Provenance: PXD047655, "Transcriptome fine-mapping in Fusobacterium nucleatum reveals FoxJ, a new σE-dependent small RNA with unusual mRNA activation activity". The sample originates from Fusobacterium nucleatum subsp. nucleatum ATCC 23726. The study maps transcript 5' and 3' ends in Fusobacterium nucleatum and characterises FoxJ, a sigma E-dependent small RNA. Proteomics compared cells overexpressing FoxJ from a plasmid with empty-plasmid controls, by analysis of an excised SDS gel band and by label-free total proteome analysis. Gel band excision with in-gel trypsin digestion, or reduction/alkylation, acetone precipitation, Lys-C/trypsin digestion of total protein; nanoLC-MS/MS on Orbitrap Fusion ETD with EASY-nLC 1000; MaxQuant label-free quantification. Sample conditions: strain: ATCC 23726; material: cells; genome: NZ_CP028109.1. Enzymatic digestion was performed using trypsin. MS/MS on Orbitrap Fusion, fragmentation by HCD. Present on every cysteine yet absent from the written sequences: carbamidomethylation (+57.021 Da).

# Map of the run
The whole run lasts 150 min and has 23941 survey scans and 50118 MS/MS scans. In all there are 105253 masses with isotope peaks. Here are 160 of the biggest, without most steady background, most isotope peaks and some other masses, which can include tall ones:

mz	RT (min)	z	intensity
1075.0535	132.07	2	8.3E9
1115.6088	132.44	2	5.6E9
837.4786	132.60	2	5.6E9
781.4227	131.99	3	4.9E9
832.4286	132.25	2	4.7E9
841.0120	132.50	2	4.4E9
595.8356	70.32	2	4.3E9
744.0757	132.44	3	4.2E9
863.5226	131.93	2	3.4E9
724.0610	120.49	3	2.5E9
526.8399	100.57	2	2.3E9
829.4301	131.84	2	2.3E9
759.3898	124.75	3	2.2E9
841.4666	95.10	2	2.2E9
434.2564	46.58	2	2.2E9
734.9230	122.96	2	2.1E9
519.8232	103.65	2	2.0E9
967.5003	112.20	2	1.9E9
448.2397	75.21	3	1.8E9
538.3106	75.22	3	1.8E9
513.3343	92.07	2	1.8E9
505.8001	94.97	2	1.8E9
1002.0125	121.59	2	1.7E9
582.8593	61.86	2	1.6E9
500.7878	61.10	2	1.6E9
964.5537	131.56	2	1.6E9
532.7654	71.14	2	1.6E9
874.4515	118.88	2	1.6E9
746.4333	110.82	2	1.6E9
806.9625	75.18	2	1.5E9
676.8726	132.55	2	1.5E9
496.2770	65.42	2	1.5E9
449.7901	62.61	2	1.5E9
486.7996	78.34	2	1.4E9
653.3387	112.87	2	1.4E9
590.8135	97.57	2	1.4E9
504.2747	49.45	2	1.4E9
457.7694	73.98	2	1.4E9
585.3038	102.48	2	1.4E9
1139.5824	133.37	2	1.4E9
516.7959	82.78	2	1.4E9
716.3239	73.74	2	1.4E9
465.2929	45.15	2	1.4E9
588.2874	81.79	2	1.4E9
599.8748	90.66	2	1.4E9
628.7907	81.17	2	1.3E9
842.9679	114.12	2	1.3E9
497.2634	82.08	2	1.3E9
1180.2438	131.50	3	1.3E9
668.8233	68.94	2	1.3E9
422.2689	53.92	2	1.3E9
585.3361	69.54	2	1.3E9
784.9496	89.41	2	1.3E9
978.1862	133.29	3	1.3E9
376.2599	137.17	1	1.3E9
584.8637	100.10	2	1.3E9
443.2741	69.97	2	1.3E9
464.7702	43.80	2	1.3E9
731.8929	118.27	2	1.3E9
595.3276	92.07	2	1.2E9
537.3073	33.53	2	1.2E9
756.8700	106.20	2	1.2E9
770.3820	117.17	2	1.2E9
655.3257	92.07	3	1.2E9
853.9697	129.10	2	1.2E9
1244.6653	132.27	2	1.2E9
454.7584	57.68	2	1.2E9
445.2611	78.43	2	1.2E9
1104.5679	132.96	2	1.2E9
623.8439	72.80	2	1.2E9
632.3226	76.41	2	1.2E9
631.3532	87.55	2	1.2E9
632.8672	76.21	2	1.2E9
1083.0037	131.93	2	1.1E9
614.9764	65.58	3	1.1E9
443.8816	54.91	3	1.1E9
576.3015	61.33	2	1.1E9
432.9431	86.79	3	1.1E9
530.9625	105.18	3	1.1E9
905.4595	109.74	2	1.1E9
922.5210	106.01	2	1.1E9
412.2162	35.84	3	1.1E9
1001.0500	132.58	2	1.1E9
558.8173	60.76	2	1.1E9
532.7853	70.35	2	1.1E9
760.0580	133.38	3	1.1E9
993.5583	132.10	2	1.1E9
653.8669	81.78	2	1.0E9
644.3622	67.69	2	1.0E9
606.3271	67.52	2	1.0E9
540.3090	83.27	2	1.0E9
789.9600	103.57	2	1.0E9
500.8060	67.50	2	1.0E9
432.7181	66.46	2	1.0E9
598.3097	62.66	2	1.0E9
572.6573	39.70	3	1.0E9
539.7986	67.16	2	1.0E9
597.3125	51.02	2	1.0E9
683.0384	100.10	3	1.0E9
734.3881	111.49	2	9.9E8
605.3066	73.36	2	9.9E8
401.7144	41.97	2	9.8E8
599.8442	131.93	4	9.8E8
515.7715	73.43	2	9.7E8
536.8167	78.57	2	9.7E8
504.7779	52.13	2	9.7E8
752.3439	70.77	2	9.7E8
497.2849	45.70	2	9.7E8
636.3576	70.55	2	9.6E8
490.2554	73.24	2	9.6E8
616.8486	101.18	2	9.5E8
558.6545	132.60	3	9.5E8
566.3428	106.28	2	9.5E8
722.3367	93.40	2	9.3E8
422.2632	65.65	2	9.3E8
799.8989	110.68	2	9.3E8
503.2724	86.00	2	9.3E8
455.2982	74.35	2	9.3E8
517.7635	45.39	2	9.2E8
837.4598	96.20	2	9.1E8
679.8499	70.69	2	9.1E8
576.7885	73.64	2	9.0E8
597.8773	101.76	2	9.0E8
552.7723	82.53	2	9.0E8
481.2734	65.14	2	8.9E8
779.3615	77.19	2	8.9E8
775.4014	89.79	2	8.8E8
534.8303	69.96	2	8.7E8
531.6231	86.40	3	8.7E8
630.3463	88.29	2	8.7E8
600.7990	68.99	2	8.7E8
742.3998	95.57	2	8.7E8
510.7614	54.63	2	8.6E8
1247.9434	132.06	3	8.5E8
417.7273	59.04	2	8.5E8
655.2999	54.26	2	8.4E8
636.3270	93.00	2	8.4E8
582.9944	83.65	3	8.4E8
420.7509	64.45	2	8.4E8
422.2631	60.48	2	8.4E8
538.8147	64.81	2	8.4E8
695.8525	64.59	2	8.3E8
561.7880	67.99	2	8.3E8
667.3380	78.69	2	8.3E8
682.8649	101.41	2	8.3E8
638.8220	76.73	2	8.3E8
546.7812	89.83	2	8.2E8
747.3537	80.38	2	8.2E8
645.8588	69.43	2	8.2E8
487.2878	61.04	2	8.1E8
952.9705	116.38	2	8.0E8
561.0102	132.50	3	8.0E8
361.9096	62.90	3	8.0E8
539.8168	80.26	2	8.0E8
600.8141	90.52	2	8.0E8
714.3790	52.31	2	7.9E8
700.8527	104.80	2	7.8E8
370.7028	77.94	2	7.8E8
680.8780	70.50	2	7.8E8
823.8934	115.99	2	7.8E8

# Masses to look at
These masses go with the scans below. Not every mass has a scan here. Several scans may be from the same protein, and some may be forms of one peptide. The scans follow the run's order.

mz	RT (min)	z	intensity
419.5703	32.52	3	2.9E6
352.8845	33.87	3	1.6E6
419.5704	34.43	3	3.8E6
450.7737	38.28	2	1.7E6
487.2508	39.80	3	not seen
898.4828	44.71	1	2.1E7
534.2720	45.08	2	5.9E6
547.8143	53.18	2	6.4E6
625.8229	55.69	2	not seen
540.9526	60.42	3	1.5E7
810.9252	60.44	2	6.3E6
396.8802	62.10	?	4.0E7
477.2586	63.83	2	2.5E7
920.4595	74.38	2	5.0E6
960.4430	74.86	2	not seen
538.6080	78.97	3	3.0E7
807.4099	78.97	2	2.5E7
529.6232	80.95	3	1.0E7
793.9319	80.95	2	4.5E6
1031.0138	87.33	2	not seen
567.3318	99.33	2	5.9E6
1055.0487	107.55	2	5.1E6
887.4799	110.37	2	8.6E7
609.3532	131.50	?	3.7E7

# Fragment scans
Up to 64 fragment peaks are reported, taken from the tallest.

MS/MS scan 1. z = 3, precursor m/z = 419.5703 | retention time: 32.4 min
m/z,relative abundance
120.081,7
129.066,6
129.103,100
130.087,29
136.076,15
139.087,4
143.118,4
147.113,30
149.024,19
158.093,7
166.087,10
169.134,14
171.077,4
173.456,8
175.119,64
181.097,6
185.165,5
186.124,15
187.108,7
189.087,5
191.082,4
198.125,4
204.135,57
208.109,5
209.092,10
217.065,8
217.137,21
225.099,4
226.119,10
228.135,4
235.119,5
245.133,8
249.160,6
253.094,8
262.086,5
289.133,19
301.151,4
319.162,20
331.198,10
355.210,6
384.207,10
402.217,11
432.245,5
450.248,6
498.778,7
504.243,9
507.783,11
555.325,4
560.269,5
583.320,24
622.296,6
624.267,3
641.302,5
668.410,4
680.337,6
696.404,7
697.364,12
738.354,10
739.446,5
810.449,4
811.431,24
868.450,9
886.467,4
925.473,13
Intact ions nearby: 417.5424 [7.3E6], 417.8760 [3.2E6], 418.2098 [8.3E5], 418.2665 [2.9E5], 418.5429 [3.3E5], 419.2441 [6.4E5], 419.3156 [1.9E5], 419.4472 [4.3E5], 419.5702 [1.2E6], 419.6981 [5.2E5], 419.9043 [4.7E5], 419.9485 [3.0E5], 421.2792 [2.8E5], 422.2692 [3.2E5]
Candidate sequences: {"KNPTRVEIN(+0.98)GK": "near certain, 99%"}
Source protein: Autotransporter beta-domain protein (HMPREF0397_0488, D5RBA3)
Peak labels: 147.113 [y1] | 204.135 [y2] | 319.162 [y3] | 432.245 [y4] | 507.783 [y9^2+] | 129.103 [y1-H2O] | 130.087 [y1-NH3] | 186.124 [y2-H2O] | 187.108 [y2-NH3] | 301.151 [y3-H2O] | 450.248 [y8-H2O^2+] | 498.778 [y9-H2O^2+] | 226.119 [b2-NH3] | 355.210 [int PTR] | 583.320 [int PTRVE] | 696.404 [int PTRVEI]

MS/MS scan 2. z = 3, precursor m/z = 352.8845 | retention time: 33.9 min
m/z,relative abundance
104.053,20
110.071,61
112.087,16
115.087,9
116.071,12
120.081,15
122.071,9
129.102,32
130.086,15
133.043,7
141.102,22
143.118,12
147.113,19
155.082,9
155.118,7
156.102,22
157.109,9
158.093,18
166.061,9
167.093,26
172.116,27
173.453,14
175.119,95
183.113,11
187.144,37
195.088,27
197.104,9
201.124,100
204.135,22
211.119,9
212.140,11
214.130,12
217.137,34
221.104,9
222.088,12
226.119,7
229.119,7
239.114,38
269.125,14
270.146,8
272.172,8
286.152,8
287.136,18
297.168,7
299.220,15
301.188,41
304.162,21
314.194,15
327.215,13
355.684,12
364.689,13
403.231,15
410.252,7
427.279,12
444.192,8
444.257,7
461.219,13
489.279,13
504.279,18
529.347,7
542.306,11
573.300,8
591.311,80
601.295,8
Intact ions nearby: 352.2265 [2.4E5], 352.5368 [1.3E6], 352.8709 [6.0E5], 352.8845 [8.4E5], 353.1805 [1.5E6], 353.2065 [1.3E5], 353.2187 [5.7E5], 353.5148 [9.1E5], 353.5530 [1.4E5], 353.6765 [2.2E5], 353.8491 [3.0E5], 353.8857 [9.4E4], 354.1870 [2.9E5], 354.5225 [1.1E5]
Candidate sequences: {"RGLTNAIRR": "near certain, 98%"}
Source protein: Rqc2 homolog RqcH (rqcH, D5RAU6)
Peak labels: 175.119 [y1] | 214.130 [b2] | 327.215 [b3] | 542.306 [b5] | 157.109 [y1-H2O] | 158.093 [y1-NH3] | 314.194 [y2-NH3] | 427.279 [y3-NH3] | 197.104 [b2-NH3] | 410.252 [b4-H2O] | 299.220 [a3] | 112.087 [immonium R-NH3]

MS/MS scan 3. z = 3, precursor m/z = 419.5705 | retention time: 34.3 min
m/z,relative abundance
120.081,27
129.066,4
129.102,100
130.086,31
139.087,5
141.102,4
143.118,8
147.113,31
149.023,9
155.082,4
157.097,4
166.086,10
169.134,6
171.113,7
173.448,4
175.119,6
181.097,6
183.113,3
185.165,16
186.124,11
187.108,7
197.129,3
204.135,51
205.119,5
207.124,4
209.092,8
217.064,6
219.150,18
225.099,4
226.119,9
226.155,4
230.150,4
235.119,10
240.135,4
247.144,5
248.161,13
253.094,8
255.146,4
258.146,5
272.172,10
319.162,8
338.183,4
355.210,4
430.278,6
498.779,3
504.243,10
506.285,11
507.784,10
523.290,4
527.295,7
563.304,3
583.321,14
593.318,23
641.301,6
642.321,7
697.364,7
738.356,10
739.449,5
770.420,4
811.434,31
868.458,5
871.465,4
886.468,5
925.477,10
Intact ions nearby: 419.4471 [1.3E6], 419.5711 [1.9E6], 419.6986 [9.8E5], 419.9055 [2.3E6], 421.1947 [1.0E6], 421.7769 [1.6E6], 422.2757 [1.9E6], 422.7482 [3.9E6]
The same precursor as scan 1, but 2 min later. Shared peaks include that scan's y1, y2, y3 and y9^2+.
Candidate sequences: {"KNPTRVEIN(+0.98)GK": "likely, 80%", "anything else": "long shot, 20%"}
Source protein: Autotransporter beta-domain protein (HMPREF0397_0488, D5RBA3), if the peptide is right
Peak labels: 147.113 [y1] | 204.135 [y2] | 319.162 [y3] | 507.784 [y9^2+] | 527.295 [b9^2+] | 129.102 [y1-H2O] | 130.086 [y1-NH3] | 186.124 [y2-H2O] | 187.108 [y2-NH3] | 498.779 [y9-H2O^2+] | 226.119 [b2-NH3] | 355.210 [int PTR] | 583.321 [int PTRVE]

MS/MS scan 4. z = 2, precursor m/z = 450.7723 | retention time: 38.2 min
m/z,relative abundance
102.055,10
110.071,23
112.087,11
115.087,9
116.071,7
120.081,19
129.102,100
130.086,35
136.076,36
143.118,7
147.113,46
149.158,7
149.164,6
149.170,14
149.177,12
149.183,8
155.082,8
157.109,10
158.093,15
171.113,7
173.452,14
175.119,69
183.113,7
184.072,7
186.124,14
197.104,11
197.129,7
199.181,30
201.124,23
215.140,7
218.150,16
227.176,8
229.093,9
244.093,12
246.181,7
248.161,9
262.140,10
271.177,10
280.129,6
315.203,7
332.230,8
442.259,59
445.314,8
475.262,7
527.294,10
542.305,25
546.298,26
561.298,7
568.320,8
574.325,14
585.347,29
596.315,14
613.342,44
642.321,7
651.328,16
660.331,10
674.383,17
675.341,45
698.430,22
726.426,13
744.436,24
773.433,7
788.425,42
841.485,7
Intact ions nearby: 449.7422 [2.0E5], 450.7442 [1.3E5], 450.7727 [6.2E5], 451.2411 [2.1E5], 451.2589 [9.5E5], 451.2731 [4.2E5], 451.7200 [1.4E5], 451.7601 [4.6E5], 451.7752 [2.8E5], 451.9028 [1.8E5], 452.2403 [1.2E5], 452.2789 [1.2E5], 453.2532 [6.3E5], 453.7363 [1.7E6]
Candidate sequences: {"RGLTNAIR": "near certain, 99%"}
Source protein: Rqc2 homolog RqcH (rqcH, D5RAU6)
Peak labels: 175.119 [y1] | 744.436 [y7] | 542.305 [b5] | 613.342 [b6] | 726.426 [b7] | 157.109 [y1-H2O] | 158.093 [y1-NH3] | 271.177 [y2-NH3] | 197.104 [b2-NH3] | 596.315 [b6-NH3] | 585.347 [a6] | 698.430 [a7] | 442.259 [parent-NH3^2+] | 112.087 [immonium R-NH3]

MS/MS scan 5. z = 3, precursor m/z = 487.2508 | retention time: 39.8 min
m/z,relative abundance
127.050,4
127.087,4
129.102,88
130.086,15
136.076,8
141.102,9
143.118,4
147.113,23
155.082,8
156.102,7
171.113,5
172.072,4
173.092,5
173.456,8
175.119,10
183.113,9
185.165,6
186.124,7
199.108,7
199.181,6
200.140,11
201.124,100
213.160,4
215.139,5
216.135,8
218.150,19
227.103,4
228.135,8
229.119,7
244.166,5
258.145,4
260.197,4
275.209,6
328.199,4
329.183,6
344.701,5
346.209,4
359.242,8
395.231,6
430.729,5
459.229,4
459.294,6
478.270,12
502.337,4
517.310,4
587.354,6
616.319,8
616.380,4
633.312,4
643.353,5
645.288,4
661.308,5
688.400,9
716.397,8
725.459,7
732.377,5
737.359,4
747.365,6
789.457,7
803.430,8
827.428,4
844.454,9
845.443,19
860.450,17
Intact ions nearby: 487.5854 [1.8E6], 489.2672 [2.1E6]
Candidate sequences: {"DIGNSKEEQLQAK": "near certain, 99%"}
Source protein: Autotransporter beta-domain protein (HMPREF0397_0488, D5RBA3)
Peak labels: 147.113 [y1] | 218.150 [y2] | 346.209 [y3] | 459.294 [y4] | 587.354 [y5] | 716.397 [y6] | 845.443 [y7] | 616.319 [y11^2+] | 229.119 [b2] | 129.102 [y1-H2O] | 130.086 [y1-NH3] | 200.140 [y2-H2O] | 328.199 [y3-H2O] | 329.183 [y3-NH3] | 827.428 [y7-H2O] | 478.270 [y8-H2O^2+] | 201.124 [a2] | 258.145 [a3]

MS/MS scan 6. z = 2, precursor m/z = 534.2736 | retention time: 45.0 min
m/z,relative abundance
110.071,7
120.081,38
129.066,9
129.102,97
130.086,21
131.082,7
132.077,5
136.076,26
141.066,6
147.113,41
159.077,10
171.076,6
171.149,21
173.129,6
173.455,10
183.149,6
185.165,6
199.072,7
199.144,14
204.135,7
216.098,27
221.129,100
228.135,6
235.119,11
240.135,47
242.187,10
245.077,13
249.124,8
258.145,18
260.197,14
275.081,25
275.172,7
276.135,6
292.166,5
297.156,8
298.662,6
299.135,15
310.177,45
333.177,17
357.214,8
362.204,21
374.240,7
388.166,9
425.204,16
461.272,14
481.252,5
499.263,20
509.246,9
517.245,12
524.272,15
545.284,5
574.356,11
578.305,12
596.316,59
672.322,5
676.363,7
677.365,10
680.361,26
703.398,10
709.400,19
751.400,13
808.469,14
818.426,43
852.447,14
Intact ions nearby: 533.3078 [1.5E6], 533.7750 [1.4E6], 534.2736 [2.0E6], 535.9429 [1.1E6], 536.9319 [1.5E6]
Candidate sequences: {"TNTAGVVDYK": "near certain, 99%"}
Source protein: Autotransporter beta-domain protein (HMPREF0397_0488, D5RBA3)
Peak labels: 147.113 [y1] | 310.177 [y2] | 425.204 [y3] | 524.272 [y4] | 680.361 [y6] | 751.400 [y7] | 852.447 [y8] | 216.098 [b2] | 129.102 [y1-H2O] | 130.086 [y1-NH3] | 292.166 [y2-H2O] | 199.072 [b2-NH3] | 299.135 [b3-H2O] | 228.135 [int AGV] | 136.076 [immonium Y]

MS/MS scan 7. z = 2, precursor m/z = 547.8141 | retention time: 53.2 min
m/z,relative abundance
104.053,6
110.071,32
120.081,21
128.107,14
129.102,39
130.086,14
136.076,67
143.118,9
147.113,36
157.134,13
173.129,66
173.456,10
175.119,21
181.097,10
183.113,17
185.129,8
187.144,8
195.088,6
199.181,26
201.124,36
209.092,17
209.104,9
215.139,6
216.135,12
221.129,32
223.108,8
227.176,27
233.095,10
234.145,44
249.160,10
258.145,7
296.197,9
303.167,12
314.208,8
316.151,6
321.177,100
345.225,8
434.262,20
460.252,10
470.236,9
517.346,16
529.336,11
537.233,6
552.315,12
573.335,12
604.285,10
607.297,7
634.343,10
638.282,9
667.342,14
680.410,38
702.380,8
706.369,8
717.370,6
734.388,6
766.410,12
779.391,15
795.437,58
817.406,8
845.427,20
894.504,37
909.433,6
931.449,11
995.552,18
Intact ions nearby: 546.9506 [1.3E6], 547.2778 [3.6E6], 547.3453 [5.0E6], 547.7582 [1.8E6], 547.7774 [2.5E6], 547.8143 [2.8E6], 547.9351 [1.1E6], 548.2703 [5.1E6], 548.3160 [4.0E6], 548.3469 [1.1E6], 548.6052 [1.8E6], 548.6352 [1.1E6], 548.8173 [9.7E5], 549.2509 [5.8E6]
Candidate sequences: {"VTVDYTLRK": "near certain, 99%"}
Source protein: Rqc2 homolog RqcH (rqcH, D5RAU6)
Peak labels: 147.113 [y1] | 517.346 [y4] | 680.410 [y5] | 795.437 [y6] | 894.504 [y7] | 995.552 [y8] | 201.124 [b2] | 129.102 [y1-H2O] | 130.086 [y1-NH3] | 183.113 [b2-H2O] | 173.129 [a2] | 316.151 [int TVD] | 136.076 [immonium Y]

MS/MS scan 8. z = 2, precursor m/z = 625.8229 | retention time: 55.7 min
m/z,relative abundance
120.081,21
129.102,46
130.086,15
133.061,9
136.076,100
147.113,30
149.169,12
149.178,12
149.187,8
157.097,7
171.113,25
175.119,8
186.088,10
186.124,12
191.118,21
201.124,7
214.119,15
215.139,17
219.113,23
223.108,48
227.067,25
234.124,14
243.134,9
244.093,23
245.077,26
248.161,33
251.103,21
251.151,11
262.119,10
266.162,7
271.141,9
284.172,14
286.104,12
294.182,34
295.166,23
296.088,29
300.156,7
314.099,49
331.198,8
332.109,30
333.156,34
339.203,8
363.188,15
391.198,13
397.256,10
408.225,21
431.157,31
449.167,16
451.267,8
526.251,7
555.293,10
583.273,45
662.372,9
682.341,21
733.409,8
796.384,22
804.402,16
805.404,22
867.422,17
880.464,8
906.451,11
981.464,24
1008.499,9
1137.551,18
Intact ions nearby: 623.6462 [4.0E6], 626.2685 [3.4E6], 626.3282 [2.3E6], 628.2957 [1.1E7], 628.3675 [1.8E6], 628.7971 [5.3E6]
Candidate sequences: {"IGVNANVGYDTK": "near certain, 99%"}
Source protein: Autotransporter beta-domain protein (HMPREF0397_0488, D5RBA3)
Peak labels: 147.113 [y1] | 248.161 [y2] | 363.188 [y3] | 526.251 [y4] | 583.273 [y5] | 682.341 [y6] | 796.384 [y7] | 867.422 [y8] | 981.464 [y9] | 1137.551 [y11] | 171.113 [b2] | 129.102 [y1-H2O] | 130.086 [y1-NH3] | 271.141 [int GVN] | 136.076 [immonium Y]

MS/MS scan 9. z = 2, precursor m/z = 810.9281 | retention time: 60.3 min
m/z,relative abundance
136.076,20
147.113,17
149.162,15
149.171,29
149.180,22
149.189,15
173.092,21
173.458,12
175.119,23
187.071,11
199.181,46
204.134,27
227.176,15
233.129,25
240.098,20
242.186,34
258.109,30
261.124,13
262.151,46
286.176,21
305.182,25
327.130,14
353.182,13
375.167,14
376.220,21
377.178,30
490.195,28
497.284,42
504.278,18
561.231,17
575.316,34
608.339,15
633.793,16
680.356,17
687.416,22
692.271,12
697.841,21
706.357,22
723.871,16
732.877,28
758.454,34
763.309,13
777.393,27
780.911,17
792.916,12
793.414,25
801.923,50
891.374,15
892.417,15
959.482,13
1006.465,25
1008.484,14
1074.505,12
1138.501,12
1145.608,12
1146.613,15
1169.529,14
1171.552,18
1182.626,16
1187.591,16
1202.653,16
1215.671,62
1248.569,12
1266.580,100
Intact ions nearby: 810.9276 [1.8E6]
Candidate sequences: {"ILKPYNDAMAQATGK": "near certain, 99%"}
Source protein: Autotransporter beta-domain protein (HMPREF0397_0488, D5RBA3)
Peak labels: 147.113 [y1] | 204.134 [y2] | 305.182 [y3] | 376.220 [y4] | 504.278 [y5] | 575.316 [y6] | 706.357 [y7] | 777.393 [y8] | 892.417 [y9] | 1006.465 [y10] | 1169.529 [y11] | 1266.580 [y12] | 633.793 [y12^2+] | 697.841 [y13^2+] | 227.176 [b2] | 1248.569 [y12-H2O] | 199.181 [a2] | 801.923 [parent-H2O^2+] | 375.167 [int PYN] | 490.195 [int PYND] | 561.231 [int PYNDA] | 692.271 [int PYNDAM] | 136.076 [immonium Y]

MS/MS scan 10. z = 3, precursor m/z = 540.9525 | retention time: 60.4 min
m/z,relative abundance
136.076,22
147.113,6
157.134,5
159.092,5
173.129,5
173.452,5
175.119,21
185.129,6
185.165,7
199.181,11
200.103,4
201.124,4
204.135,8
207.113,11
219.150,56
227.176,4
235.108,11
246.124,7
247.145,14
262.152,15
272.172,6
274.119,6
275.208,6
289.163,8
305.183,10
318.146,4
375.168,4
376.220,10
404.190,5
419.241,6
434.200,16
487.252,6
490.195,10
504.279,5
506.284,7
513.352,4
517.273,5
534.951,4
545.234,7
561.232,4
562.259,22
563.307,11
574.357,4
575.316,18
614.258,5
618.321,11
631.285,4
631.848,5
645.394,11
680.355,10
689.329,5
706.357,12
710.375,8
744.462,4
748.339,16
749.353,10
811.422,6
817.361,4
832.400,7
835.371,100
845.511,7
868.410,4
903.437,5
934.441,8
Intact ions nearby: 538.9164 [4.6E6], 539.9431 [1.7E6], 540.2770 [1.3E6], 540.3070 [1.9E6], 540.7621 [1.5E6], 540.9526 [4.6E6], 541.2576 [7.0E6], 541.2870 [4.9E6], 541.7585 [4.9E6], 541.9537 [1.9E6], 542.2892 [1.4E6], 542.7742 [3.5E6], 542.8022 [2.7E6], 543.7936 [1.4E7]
Same neutral mass as scan 9, in a different charge state and at about the same time. The peaks in common include that scan's b2, y1, y2, y3, y4, y5, y6 and y7.
Candidate sequences: {"ILKPYNDAMAQATGK": "near certain, 99%"}
Source protein: Autotransporter beta-domain protein (HMPREF0397_0488, D5RBA3)
Peak labels: 147.113 [y1] | 204.135 [y2] | 305.183 [y3] | 376.220 [y4] | 504.279 [y5] | 575.316 [y6] | 706.357 [y7] | 227.176 [b2] | 487.252 [y5-NH3] | 689.329 [y7-NH3] | 199.181 [a2] | 534.951 [parent-H2O^3+] | 136.076 [immonium Y]
Likely also present: FVSWQSGDR (2+), giving 175.119 [y1] | 247.145 [b2] | 434.200 [y4] | 562.259 [y5] | 748.339 [y6] | 835.371 [y7] | 934.441 [y8]

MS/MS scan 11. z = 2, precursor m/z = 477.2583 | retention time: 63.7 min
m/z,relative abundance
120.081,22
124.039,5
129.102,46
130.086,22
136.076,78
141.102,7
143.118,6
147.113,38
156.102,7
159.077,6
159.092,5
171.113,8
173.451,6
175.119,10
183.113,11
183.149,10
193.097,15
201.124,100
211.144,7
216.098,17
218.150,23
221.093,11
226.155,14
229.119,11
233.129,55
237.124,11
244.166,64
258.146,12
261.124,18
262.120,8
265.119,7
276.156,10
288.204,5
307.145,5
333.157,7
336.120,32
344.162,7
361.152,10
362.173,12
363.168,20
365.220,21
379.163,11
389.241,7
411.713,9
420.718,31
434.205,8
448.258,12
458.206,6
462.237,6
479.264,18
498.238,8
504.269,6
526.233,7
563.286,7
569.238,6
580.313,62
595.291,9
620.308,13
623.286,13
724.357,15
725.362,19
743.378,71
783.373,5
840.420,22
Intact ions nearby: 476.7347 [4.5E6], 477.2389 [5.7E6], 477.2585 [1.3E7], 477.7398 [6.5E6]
Candidate sequences: {"IPYTNFAK": "near certain, 99%"}
Source protein: Autotransporter beta-domain protein (HMPREF0397_0488, D5RBA3)
Peak labels: 147.113 [y1] | 218.150 [y2] | 365.220 [y3] | 479.264 [y4] | 580.313 [y5] | 743.378 [y6] | 840.420 [y7] | 420.718 [y7^2+] | 211.144 [b2] | 129.102 [y1-H2O] | 130.086 [y1-NH3] | 201.124 [y2-NH3] | 462.237 [y4-NH3] | 563.286 [y5-NH3] | 725.362 [y6-H2O] | 411.713 [y7-H2O^2+] | 183.149 [a2] | 216.098 [int TN] | 233.129 [int PY-CO] | 237.124 [int YT-CO] | 261.124 [int PY] | 262.120 [int NF] | 265.119 [int YT] | 333.157 [int NFA] | 344.162 [int PYT-H2O] | 361.152 [int YTN-H2O] | 362.173 [int PYT] | 363.168 [int TNF] | 379.163 [int YTN] | 434.205 [int TNFA] | 526.233 [int YTNF] | 623.286 [int PYTNF] | 120.081 [immonium F] | 136.076 [immonium Y]

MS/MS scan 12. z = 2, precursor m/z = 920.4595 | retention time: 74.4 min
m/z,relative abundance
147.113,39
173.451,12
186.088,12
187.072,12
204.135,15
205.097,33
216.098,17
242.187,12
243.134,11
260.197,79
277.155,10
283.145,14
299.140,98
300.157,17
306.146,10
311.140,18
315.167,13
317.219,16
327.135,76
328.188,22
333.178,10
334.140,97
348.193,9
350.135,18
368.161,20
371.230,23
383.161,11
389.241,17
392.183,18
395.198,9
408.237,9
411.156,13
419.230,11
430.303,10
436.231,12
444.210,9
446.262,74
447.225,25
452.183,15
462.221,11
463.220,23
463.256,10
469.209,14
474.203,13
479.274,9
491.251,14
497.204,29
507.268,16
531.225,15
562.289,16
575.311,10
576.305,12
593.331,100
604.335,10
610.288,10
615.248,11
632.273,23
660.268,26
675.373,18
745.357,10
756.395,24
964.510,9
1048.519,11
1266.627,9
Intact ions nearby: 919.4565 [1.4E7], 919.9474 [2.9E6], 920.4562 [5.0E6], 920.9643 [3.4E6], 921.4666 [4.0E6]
Candidate sequences: {"ISENERIFRNGEYGR": "long shot, 25%", "anything else": "likely, 75%"}
Peak labels: 395.198 [y3] | 444.210 [b4]

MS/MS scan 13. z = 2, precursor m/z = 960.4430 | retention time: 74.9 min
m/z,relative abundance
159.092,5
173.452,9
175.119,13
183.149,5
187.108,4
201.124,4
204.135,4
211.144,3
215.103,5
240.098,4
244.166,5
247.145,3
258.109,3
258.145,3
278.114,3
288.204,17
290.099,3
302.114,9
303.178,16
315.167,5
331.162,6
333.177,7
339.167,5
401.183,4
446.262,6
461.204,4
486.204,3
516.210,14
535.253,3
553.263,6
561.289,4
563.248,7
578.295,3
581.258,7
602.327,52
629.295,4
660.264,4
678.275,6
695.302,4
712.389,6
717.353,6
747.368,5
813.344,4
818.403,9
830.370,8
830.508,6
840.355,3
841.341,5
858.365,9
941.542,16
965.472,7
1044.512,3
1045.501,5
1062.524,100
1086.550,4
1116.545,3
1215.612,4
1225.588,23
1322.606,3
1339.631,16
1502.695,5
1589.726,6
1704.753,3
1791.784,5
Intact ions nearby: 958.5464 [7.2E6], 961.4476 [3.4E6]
Candidate sequences: {"KSDSYNYPFTDGLEQR": "near certain, 99%"}
Source protein: Autotransporter beta-domain protein (HMPREF0397_0488, D5RBA3)
Peak labels: 175.119 [y1] | 303.178 [y2] | 602.327 [y5] | 717.353 [y6] | 818.403 [y7] | 965.472 [y8] | 1062.524 [y9] | 1225.588 [y10] | 1339.631 [y11] | 1502.695 [y12] | 1589.726 [y13] | 1704.753 [y14] | 1791.784 [y15] | 331.162 [b3] | 581.258 [b5] | 695.302 [b6] | 858.365 [b7] | 1044.512 [y9-H2O] | 1045.501 [y9-NH3] | 1322.606 [y11-NH3] | 563.248 [b5-H2O] | 678.275 [b6-NH3] | 840.355 [b7-H2O] | 841.341 [b7-NH3] | 553.263 [a5] | 830.370 [a7] | 240.098 [int EQ-H2O] | 258.109 [int EQ] | 278.114 [int YN] | 290.099 [int SDS] | 461.204 [int PFTD]

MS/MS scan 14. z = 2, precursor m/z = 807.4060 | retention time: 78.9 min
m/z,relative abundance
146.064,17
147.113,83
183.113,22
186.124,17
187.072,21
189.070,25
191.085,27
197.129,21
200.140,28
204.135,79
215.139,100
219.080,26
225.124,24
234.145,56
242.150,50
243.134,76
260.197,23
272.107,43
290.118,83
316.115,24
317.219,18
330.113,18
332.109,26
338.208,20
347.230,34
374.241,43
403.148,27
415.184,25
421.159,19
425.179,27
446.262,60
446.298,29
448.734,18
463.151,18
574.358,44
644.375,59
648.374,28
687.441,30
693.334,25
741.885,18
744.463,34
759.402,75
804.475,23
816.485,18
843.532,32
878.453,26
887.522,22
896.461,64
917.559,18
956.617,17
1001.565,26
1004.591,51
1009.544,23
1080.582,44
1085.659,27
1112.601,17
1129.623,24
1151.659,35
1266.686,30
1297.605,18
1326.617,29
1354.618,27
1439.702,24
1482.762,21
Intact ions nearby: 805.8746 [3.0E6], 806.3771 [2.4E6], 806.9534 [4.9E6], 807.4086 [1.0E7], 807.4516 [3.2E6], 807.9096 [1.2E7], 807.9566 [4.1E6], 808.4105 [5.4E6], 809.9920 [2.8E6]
Candidate sequences: {"MSEDFSIRPYGALK": "near certain, 98%"}
Source protein: Autotransporter beta-domain protein (HMPREF0397_0488, D5RBA3)
Peak labels: 147.113 [y1] | 260.197 [y2] | 648.374 [y6] | 804.475 [y7] | 917.559 [y8] | 1004.591 [y9] | 1151.659 [y10] | 1266.686 [y11] | 1482.762 [y13] | 741.885 [y13^2+] | 219.080 [b2] | 463.151 [b4] | 1354.618 [b12] | 330.113 [b3-H2O] | 191.085 [a2] | 1326.617 [a12] | 242.150 [int GAL] | 332.109 [int SED]

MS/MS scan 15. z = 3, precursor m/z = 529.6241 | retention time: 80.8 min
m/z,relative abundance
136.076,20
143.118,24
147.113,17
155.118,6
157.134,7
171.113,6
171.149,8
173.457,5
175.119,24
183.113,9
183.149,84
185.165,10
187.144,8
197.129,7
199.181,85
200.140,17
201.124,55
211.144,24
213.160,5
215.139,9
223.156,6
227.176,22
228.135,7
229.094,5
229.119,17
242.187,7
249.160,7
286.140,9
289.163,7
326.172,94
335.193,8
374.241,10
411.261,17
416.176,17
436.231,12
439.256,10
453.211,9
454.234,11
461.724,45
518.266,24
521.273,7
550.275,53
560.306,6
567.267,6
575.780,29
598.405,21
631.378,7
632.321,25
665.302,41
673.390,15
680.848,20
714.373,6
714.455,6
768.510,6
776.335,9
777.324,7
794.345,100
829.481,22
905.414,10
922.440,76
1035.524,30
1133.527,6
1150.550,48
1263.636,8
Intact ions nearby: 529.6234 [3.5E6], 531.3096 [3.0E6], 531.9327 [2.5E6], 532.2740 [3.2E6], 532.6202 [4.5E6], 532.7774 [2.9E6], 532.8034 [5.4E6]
Candidate sequences: {"ILPIDIKEDNFNR": "near certain, 99%"}
Source protein: Rqc2 homolog RqcH (rqcH, D5RAU6)
Peak labels: 175.119 [y1] | 289.163 [y2] | 436.231 [y3] | 550.275 [y4] | 665.302 [y5] | 794.345 [y6] | 922.440 [y7] | 461.724 [y7^2+] | 1035.524 [y8] | 518.266 [y8^2+] | 1150.550 [y9] | 575.780 [y9^2+] | 1263.636 [y10] | 632.321 [y10^2+] | 680.848 [y11^2+] | 454.234 [y11^3+] | 227.176 [b2] | 776.335 [y6-H2O] | 777.324 [y6-NH3] | 905.414 [y7-NH3] | 453.211 [y7-NH3^2+] | 1133.527 [y9-NH3] | 567.267 [y9-NH3^2+] | 199.181 [a2] | 183.149 [int LP-CO] | 201.124 [int ID-CO] | 211.144 [int LP] | 229.119 [int ID] | 242.187 [int IK] | 326.172 [int PID] | 439.256 [int LPID]

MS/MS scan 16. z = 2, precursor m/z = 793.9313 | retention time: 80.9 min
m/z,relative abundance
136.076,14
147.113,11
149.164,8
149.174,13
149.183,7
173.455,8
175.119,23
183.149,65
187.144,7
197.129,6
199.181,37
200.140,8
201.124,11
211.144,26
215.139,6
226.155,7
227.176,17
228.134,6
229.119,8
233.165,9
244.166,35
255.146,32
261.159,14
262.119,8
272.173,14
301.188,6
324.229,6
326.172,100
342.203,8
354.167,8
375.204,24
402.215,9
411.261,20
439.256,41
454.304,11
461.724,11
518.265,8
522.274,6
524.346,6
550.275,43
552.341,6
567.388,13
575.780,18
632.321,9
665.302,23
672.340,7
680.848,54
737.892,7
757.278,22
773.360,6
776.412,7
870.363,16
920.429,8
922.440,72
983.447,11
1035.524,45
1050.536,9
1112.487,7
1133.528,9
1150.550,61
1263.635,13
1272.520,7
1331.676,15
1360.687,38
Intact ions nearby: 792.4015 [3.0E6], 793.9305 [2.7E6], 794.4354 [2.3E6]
The same neutral mass as scan 15, at another charge and at about the same time. Recurring here: scan 15's y7^2+, y8, y8^2+, y9, y9^2+, y10, y10^2+ and y11^2+.
Candidate sequences: {"ILPIDIKEDNFNR": "near certain, 99%"}
Source protein: Rqc2 homolog RqcH (rqcH, D5RAU6)
Peak labels: 175.119 [y1] | 550.275 [y4] | 665.302 [y5] | 922.440 [y7] | 461.724 [y7^2+] | 1035.524 [y8] | 518.265 [y8^2+] | 1150.550 [y9] | 575.780 [y9^2+] | 1263.635 [y10] | 632.321 [y10^2+] | 1360.687 [y11] | 680.848 [y11^2+] | 227.176 [b2] | 324.229 [b3] | 552.341 [b5] | 1133.528 [y9-NH3] | 672.340 [y11-NH3^2+] | 199.181 [a2] | 524.346 [a5] | 183.149 [int LP-CO] | 201.124 [int ID-CO] | 211.144 [int LP] | 229.119 [int ID] | 262.119 [int NF] | 326.172 [int PID] | 342.203 [int IDI] | 439.256 [int LPID]

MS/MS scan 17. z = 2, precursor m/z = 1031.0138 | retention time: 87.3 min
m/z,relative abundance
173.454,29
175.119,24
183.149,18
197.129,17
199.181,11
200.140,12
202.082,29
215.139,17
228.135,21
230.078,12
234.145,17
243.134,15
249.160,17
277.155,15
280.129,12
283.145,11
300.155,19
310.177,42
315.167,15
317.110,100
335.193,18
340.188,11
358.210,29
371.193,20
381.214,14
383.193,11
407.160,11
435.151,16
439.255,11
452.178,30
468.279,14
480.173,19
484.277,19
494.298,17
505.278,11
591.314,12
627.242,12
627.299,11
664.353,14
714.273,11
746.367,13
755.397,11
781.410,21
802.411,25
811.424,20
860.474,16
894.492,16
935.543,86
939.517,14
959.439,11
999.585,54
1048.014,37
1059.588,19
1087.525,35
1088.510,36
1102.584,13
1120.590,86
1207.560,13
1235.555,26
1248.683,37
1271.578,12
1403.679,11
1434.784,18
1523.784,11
Candidate sequences: {"SNDYFSVKPEIGTELAYK": "near certain, 99%"}
Source protein: Autotransporter beta-domain protein (HMPREF0397_0488, D5RBA3)
Peak labels: 310.177 [y2] | 381.214 [y3] | 494.298 [y4] | 781.410 [y7] | 894.492 [y8] | 1120.590 [y10] | 1248.683 [y11] | 1434.784 [y13] | 202.082 [b2] | 317.110 [b3] | 480.173 [b4] | 627.242 [b5] | 714.273 [b6] | 1102.584 [y10-H2O] | 452.178 [a4] | 300.155 [int EIG] | 340.188 [int PEI] | 468.279 [int KPEI] | 627.299 [int PEIGTE]

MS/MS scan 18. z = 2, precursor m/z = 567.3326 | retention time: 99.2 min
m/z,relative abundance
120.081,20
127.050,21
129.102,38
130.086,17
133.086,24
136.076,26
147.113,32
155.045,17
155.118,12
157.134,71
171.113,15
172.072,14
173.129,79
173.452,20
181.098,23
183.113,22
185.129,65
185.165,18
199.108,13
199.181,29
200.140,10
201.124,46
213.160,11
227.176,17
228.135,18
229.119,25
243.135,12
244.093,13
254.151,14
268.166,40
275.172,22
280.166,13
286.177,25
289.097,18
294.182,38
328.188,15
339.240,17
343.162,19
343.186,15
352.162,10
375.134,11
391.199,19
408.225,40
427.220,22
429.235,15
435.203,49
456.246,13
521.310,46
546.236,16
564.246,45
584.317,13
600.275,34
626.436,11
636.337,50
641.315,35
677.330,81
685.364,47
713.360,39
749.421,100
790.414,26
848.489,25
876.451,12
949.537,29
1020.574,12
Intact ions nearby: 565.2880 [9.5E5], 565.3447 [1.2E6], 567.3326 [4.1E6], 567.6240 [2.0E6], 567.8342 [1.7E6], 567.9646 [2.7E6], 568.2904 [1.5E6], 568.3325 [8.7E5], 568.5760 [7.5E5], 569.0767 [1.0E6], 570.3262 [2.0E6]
Candidate sequences: {"LATVLDLNFK": "near certain, 99%"}
Source protein: Rqc2 homolog RqcH (rqcH, D5RAU6)
Peak labels: 147.113 [y1] | 294.182 [y2] | 408.225 [y3] | 521.310 [y4] | 636.337 [y5] | 749.421 [y6] | 848.489 [y7] | 949.537 [y8] | 1020.574 [y9] | 185.129 [b2] | 286.177 [b3] | 129.102 [y1-H2O] | 130.086 [y1-NH3] | 391.199 [y3-NH3] | 268.166 [b3-H2O] | 157.134 [a2] | 328.188 [int VLD] | 343.162 [int DLN] | 429.235 [int TVLD] | 456.246 [int LDLN] | 120.081 [immonium F]
Likely also present: GNPTVEVDVILECGAK (3+), giving 172.072 [b2] | 275.172 [y3] | 435.203 [y4] | 564.246 [y5] | 677.330 [y6] | 790.414 [y7]

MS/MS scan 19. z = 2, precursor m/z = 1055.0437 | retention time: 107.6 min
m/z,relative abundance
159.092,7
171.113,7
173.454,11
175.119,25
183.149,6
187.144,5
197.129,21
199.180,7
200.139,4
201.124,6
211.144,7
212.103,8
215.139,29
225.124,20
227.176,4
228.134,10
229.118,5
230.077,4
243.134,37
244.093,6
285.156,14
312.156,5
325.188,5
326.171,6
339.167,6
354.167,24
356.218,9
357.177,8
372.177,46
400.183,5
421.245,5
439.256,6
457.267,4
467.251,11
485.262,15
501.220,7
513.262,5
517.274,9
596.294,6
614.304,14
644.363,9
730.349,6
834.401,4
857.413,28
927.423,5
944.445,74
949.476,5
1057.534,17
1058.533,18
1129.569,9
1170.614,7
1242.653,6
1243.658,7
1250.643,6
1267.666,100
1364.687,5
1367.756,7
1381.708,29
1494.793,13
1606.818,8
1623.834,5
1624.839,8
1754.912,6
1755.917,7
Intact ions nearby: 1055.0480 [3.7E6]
Candidate sequences: {"EIEIELNPLISPNENLDR isolated at M+1": "very likely, 90%"}
Source protein: Rqc2 homolog RqcH (rqcH, D5RAU6)
Peak labels: 175.119 [y1] | 517.274 [y4] | 857.413 [y7] | 944.445 [y8] | 1057.534 [y9] | 1170.614 [y10] | 1267.666 [y11] | 1381.708 [y12] | 1494.793 [y13] | 1623.834 [y14] | 243.134 [b2] | 372.177 [b3] | 485.262 [b4] | 614.304 [b5] | 927.423 [y8-NH3] | 1250.643 [y11-NH3] | 1364.687 [y12-NH3] | 1606.818 [y14-NH3] | 225.124 [b2-H2O] | 354.167 [b3-H2O] | 467.251 [b4-H2O] | 596.294 [b5-H2O] | 215.139 [a2] | 457.267 [a4] | 183.149 [int PL-CO] | 199.180 [int LI-CO] | 200.139 [int LN-CO] | 201.124 [int IS] | 211.144 [int PL] | 212.103 [int NP] | 227.176 [int LI] | 228.134 [int LN] | 229.118 [int LD] | 244.093 [int NE] | 325.188 [int LNP] | 339.167 [int ELN-H2O] | 356.218 [int IEI] | 357.177 [int ELN] | 1058.533 [y9 13C] | 1624.839 [y14 13C]

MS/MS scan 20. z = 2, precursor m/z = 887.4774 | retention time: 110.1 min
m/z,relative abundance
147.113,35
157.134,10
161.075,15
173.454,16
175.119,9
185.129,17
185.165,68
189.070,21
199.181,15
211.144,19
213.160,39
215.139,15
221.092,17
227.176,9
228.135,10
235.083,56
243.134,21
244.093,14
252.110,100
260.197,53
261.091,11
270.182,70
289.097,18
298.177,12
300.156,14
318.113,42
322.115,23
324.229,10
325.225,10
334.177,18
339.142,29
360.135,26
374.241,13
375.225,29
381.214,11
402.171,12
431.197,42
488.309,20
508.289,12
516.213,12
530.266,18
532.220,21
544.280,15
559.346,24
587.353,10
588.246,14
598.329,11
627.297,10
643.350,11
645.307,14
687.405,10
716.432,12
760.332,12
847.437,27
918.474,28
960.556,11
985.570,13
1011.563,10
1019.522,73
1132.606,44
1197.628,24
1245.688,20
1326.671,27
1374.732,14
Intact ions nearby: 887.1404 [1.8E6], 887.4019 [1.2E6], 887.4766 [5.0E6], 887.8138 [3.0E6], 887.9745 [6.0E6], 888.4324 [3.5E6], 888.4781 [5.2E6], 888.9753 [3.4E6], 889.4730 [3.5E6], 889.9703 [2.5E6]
Candidate sequences: {"YGLIEGENYLILYGR isolated at M+1": "likely, 70%", "anything else": "long shot, 30%"}
Source protein: Rqc2 homolog RqcH (rqcH, D5RAU6), if the peptide is right
Peak labels: 175.119 [y1] | 508.289 [y4] | 1011.563 [y8] | 1197.628 [y10] | 1326.671 [y11] | 221.092 [b2] | 334.177 [b3]

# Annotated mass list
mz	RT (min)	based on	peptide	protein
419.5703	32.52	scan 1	KNPTRVEIN(+0.98)GK	Autotransporter beta-domain protein (D5RBA3)
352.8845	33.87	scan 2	RGLTNAIRR	rqcH
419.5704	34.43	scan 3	KNPTRVEIN(+0.98)GK (uncertain)	Autotransporter beta-domain protein (D5RBA3), if the peptide is right
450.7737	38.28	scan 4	RGLTNAIR	rqcH
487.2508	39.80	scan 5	DIGNSKEEQLQAK	Autotransporter beta-domain protein (D5RBA3)
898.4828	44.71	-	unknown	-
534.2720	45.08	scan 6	TNTAGVVDYK	Autotransporter beta-domain protein (D5RBA3)
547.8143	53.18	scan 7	VTVDYTLRK	rqcH
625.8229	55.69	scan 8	IGVNANVGYDTK	Autotransporter beta-domain protein (D5RBA3)
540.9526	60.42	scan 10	ILKPYNDAMAQATGK	Autotransporter beta-domain protein (D5RBA3)
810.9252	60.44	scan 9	ILKPYNDAMAQATGK	Autotransporter beta-domain protein (D5RBA3)
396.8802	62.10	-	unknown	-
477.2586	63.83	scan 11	IPYTNFAK	Autotransporter beta-domain protein (D5RBA3)
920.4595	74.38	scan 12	ISENERIFRNGEYGR (only a guess)	-
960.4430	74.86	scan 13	KSDSYNYPFTDGLEQR	Autotransporter beta-domain protein (D5RBA3)
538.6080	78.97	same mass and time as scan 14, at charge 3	MSEDFSIRPYGALK	Autotransporter beta-domain protein (D5RBA3)
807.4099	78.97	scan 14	MSEDFSIRPYGALK	Autotransporter beta-domain protein (D5RBA3)
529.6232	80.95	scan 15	ILPIDIKEDNFNR	rqcH
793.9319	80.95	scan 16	ILPIDIKEDNFNR	rqcH
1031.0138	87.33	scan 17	SNDYFSVKPEIGTELAYK	Autotransporter beta-domain protein (D5RBA3)
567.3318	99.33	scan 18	LATVLDLNFK	rqcH
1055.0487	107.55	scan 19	EIEIELNPLISPNENLDR isolated at M+1	rqcH
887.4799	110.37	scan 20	YGLIEGENYLILYGR isolated at M+1 (uncertain)	rqcH, if the peptide is right
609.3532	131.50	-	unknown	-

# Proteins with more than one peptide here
- Scans 1, 5, 6, 8, 9, 10, 11, 13, 14 and 17: 9 peptides of Autotransporter beta-domain protein (HMPREF0397_0488, D5RBA3). These scans cover residues 1601-1611, 1705-1719, 1749-1772, 1858-1867, 1903-1915, 1979-1992, 2014-2031 and 2097-2108 of its 2122 residues. Scan 3 may belong here too.
- Scans 2, 4, 7, 15, 16, 18 and 19: 6 peptides of Rqc2 homolog RqcH (rqcH, D5RAU6). These scans cover residues 168-180, 229-238, 335-352, 362-370 and 502-510 of its 541 residues. Scan 20 may belong here too.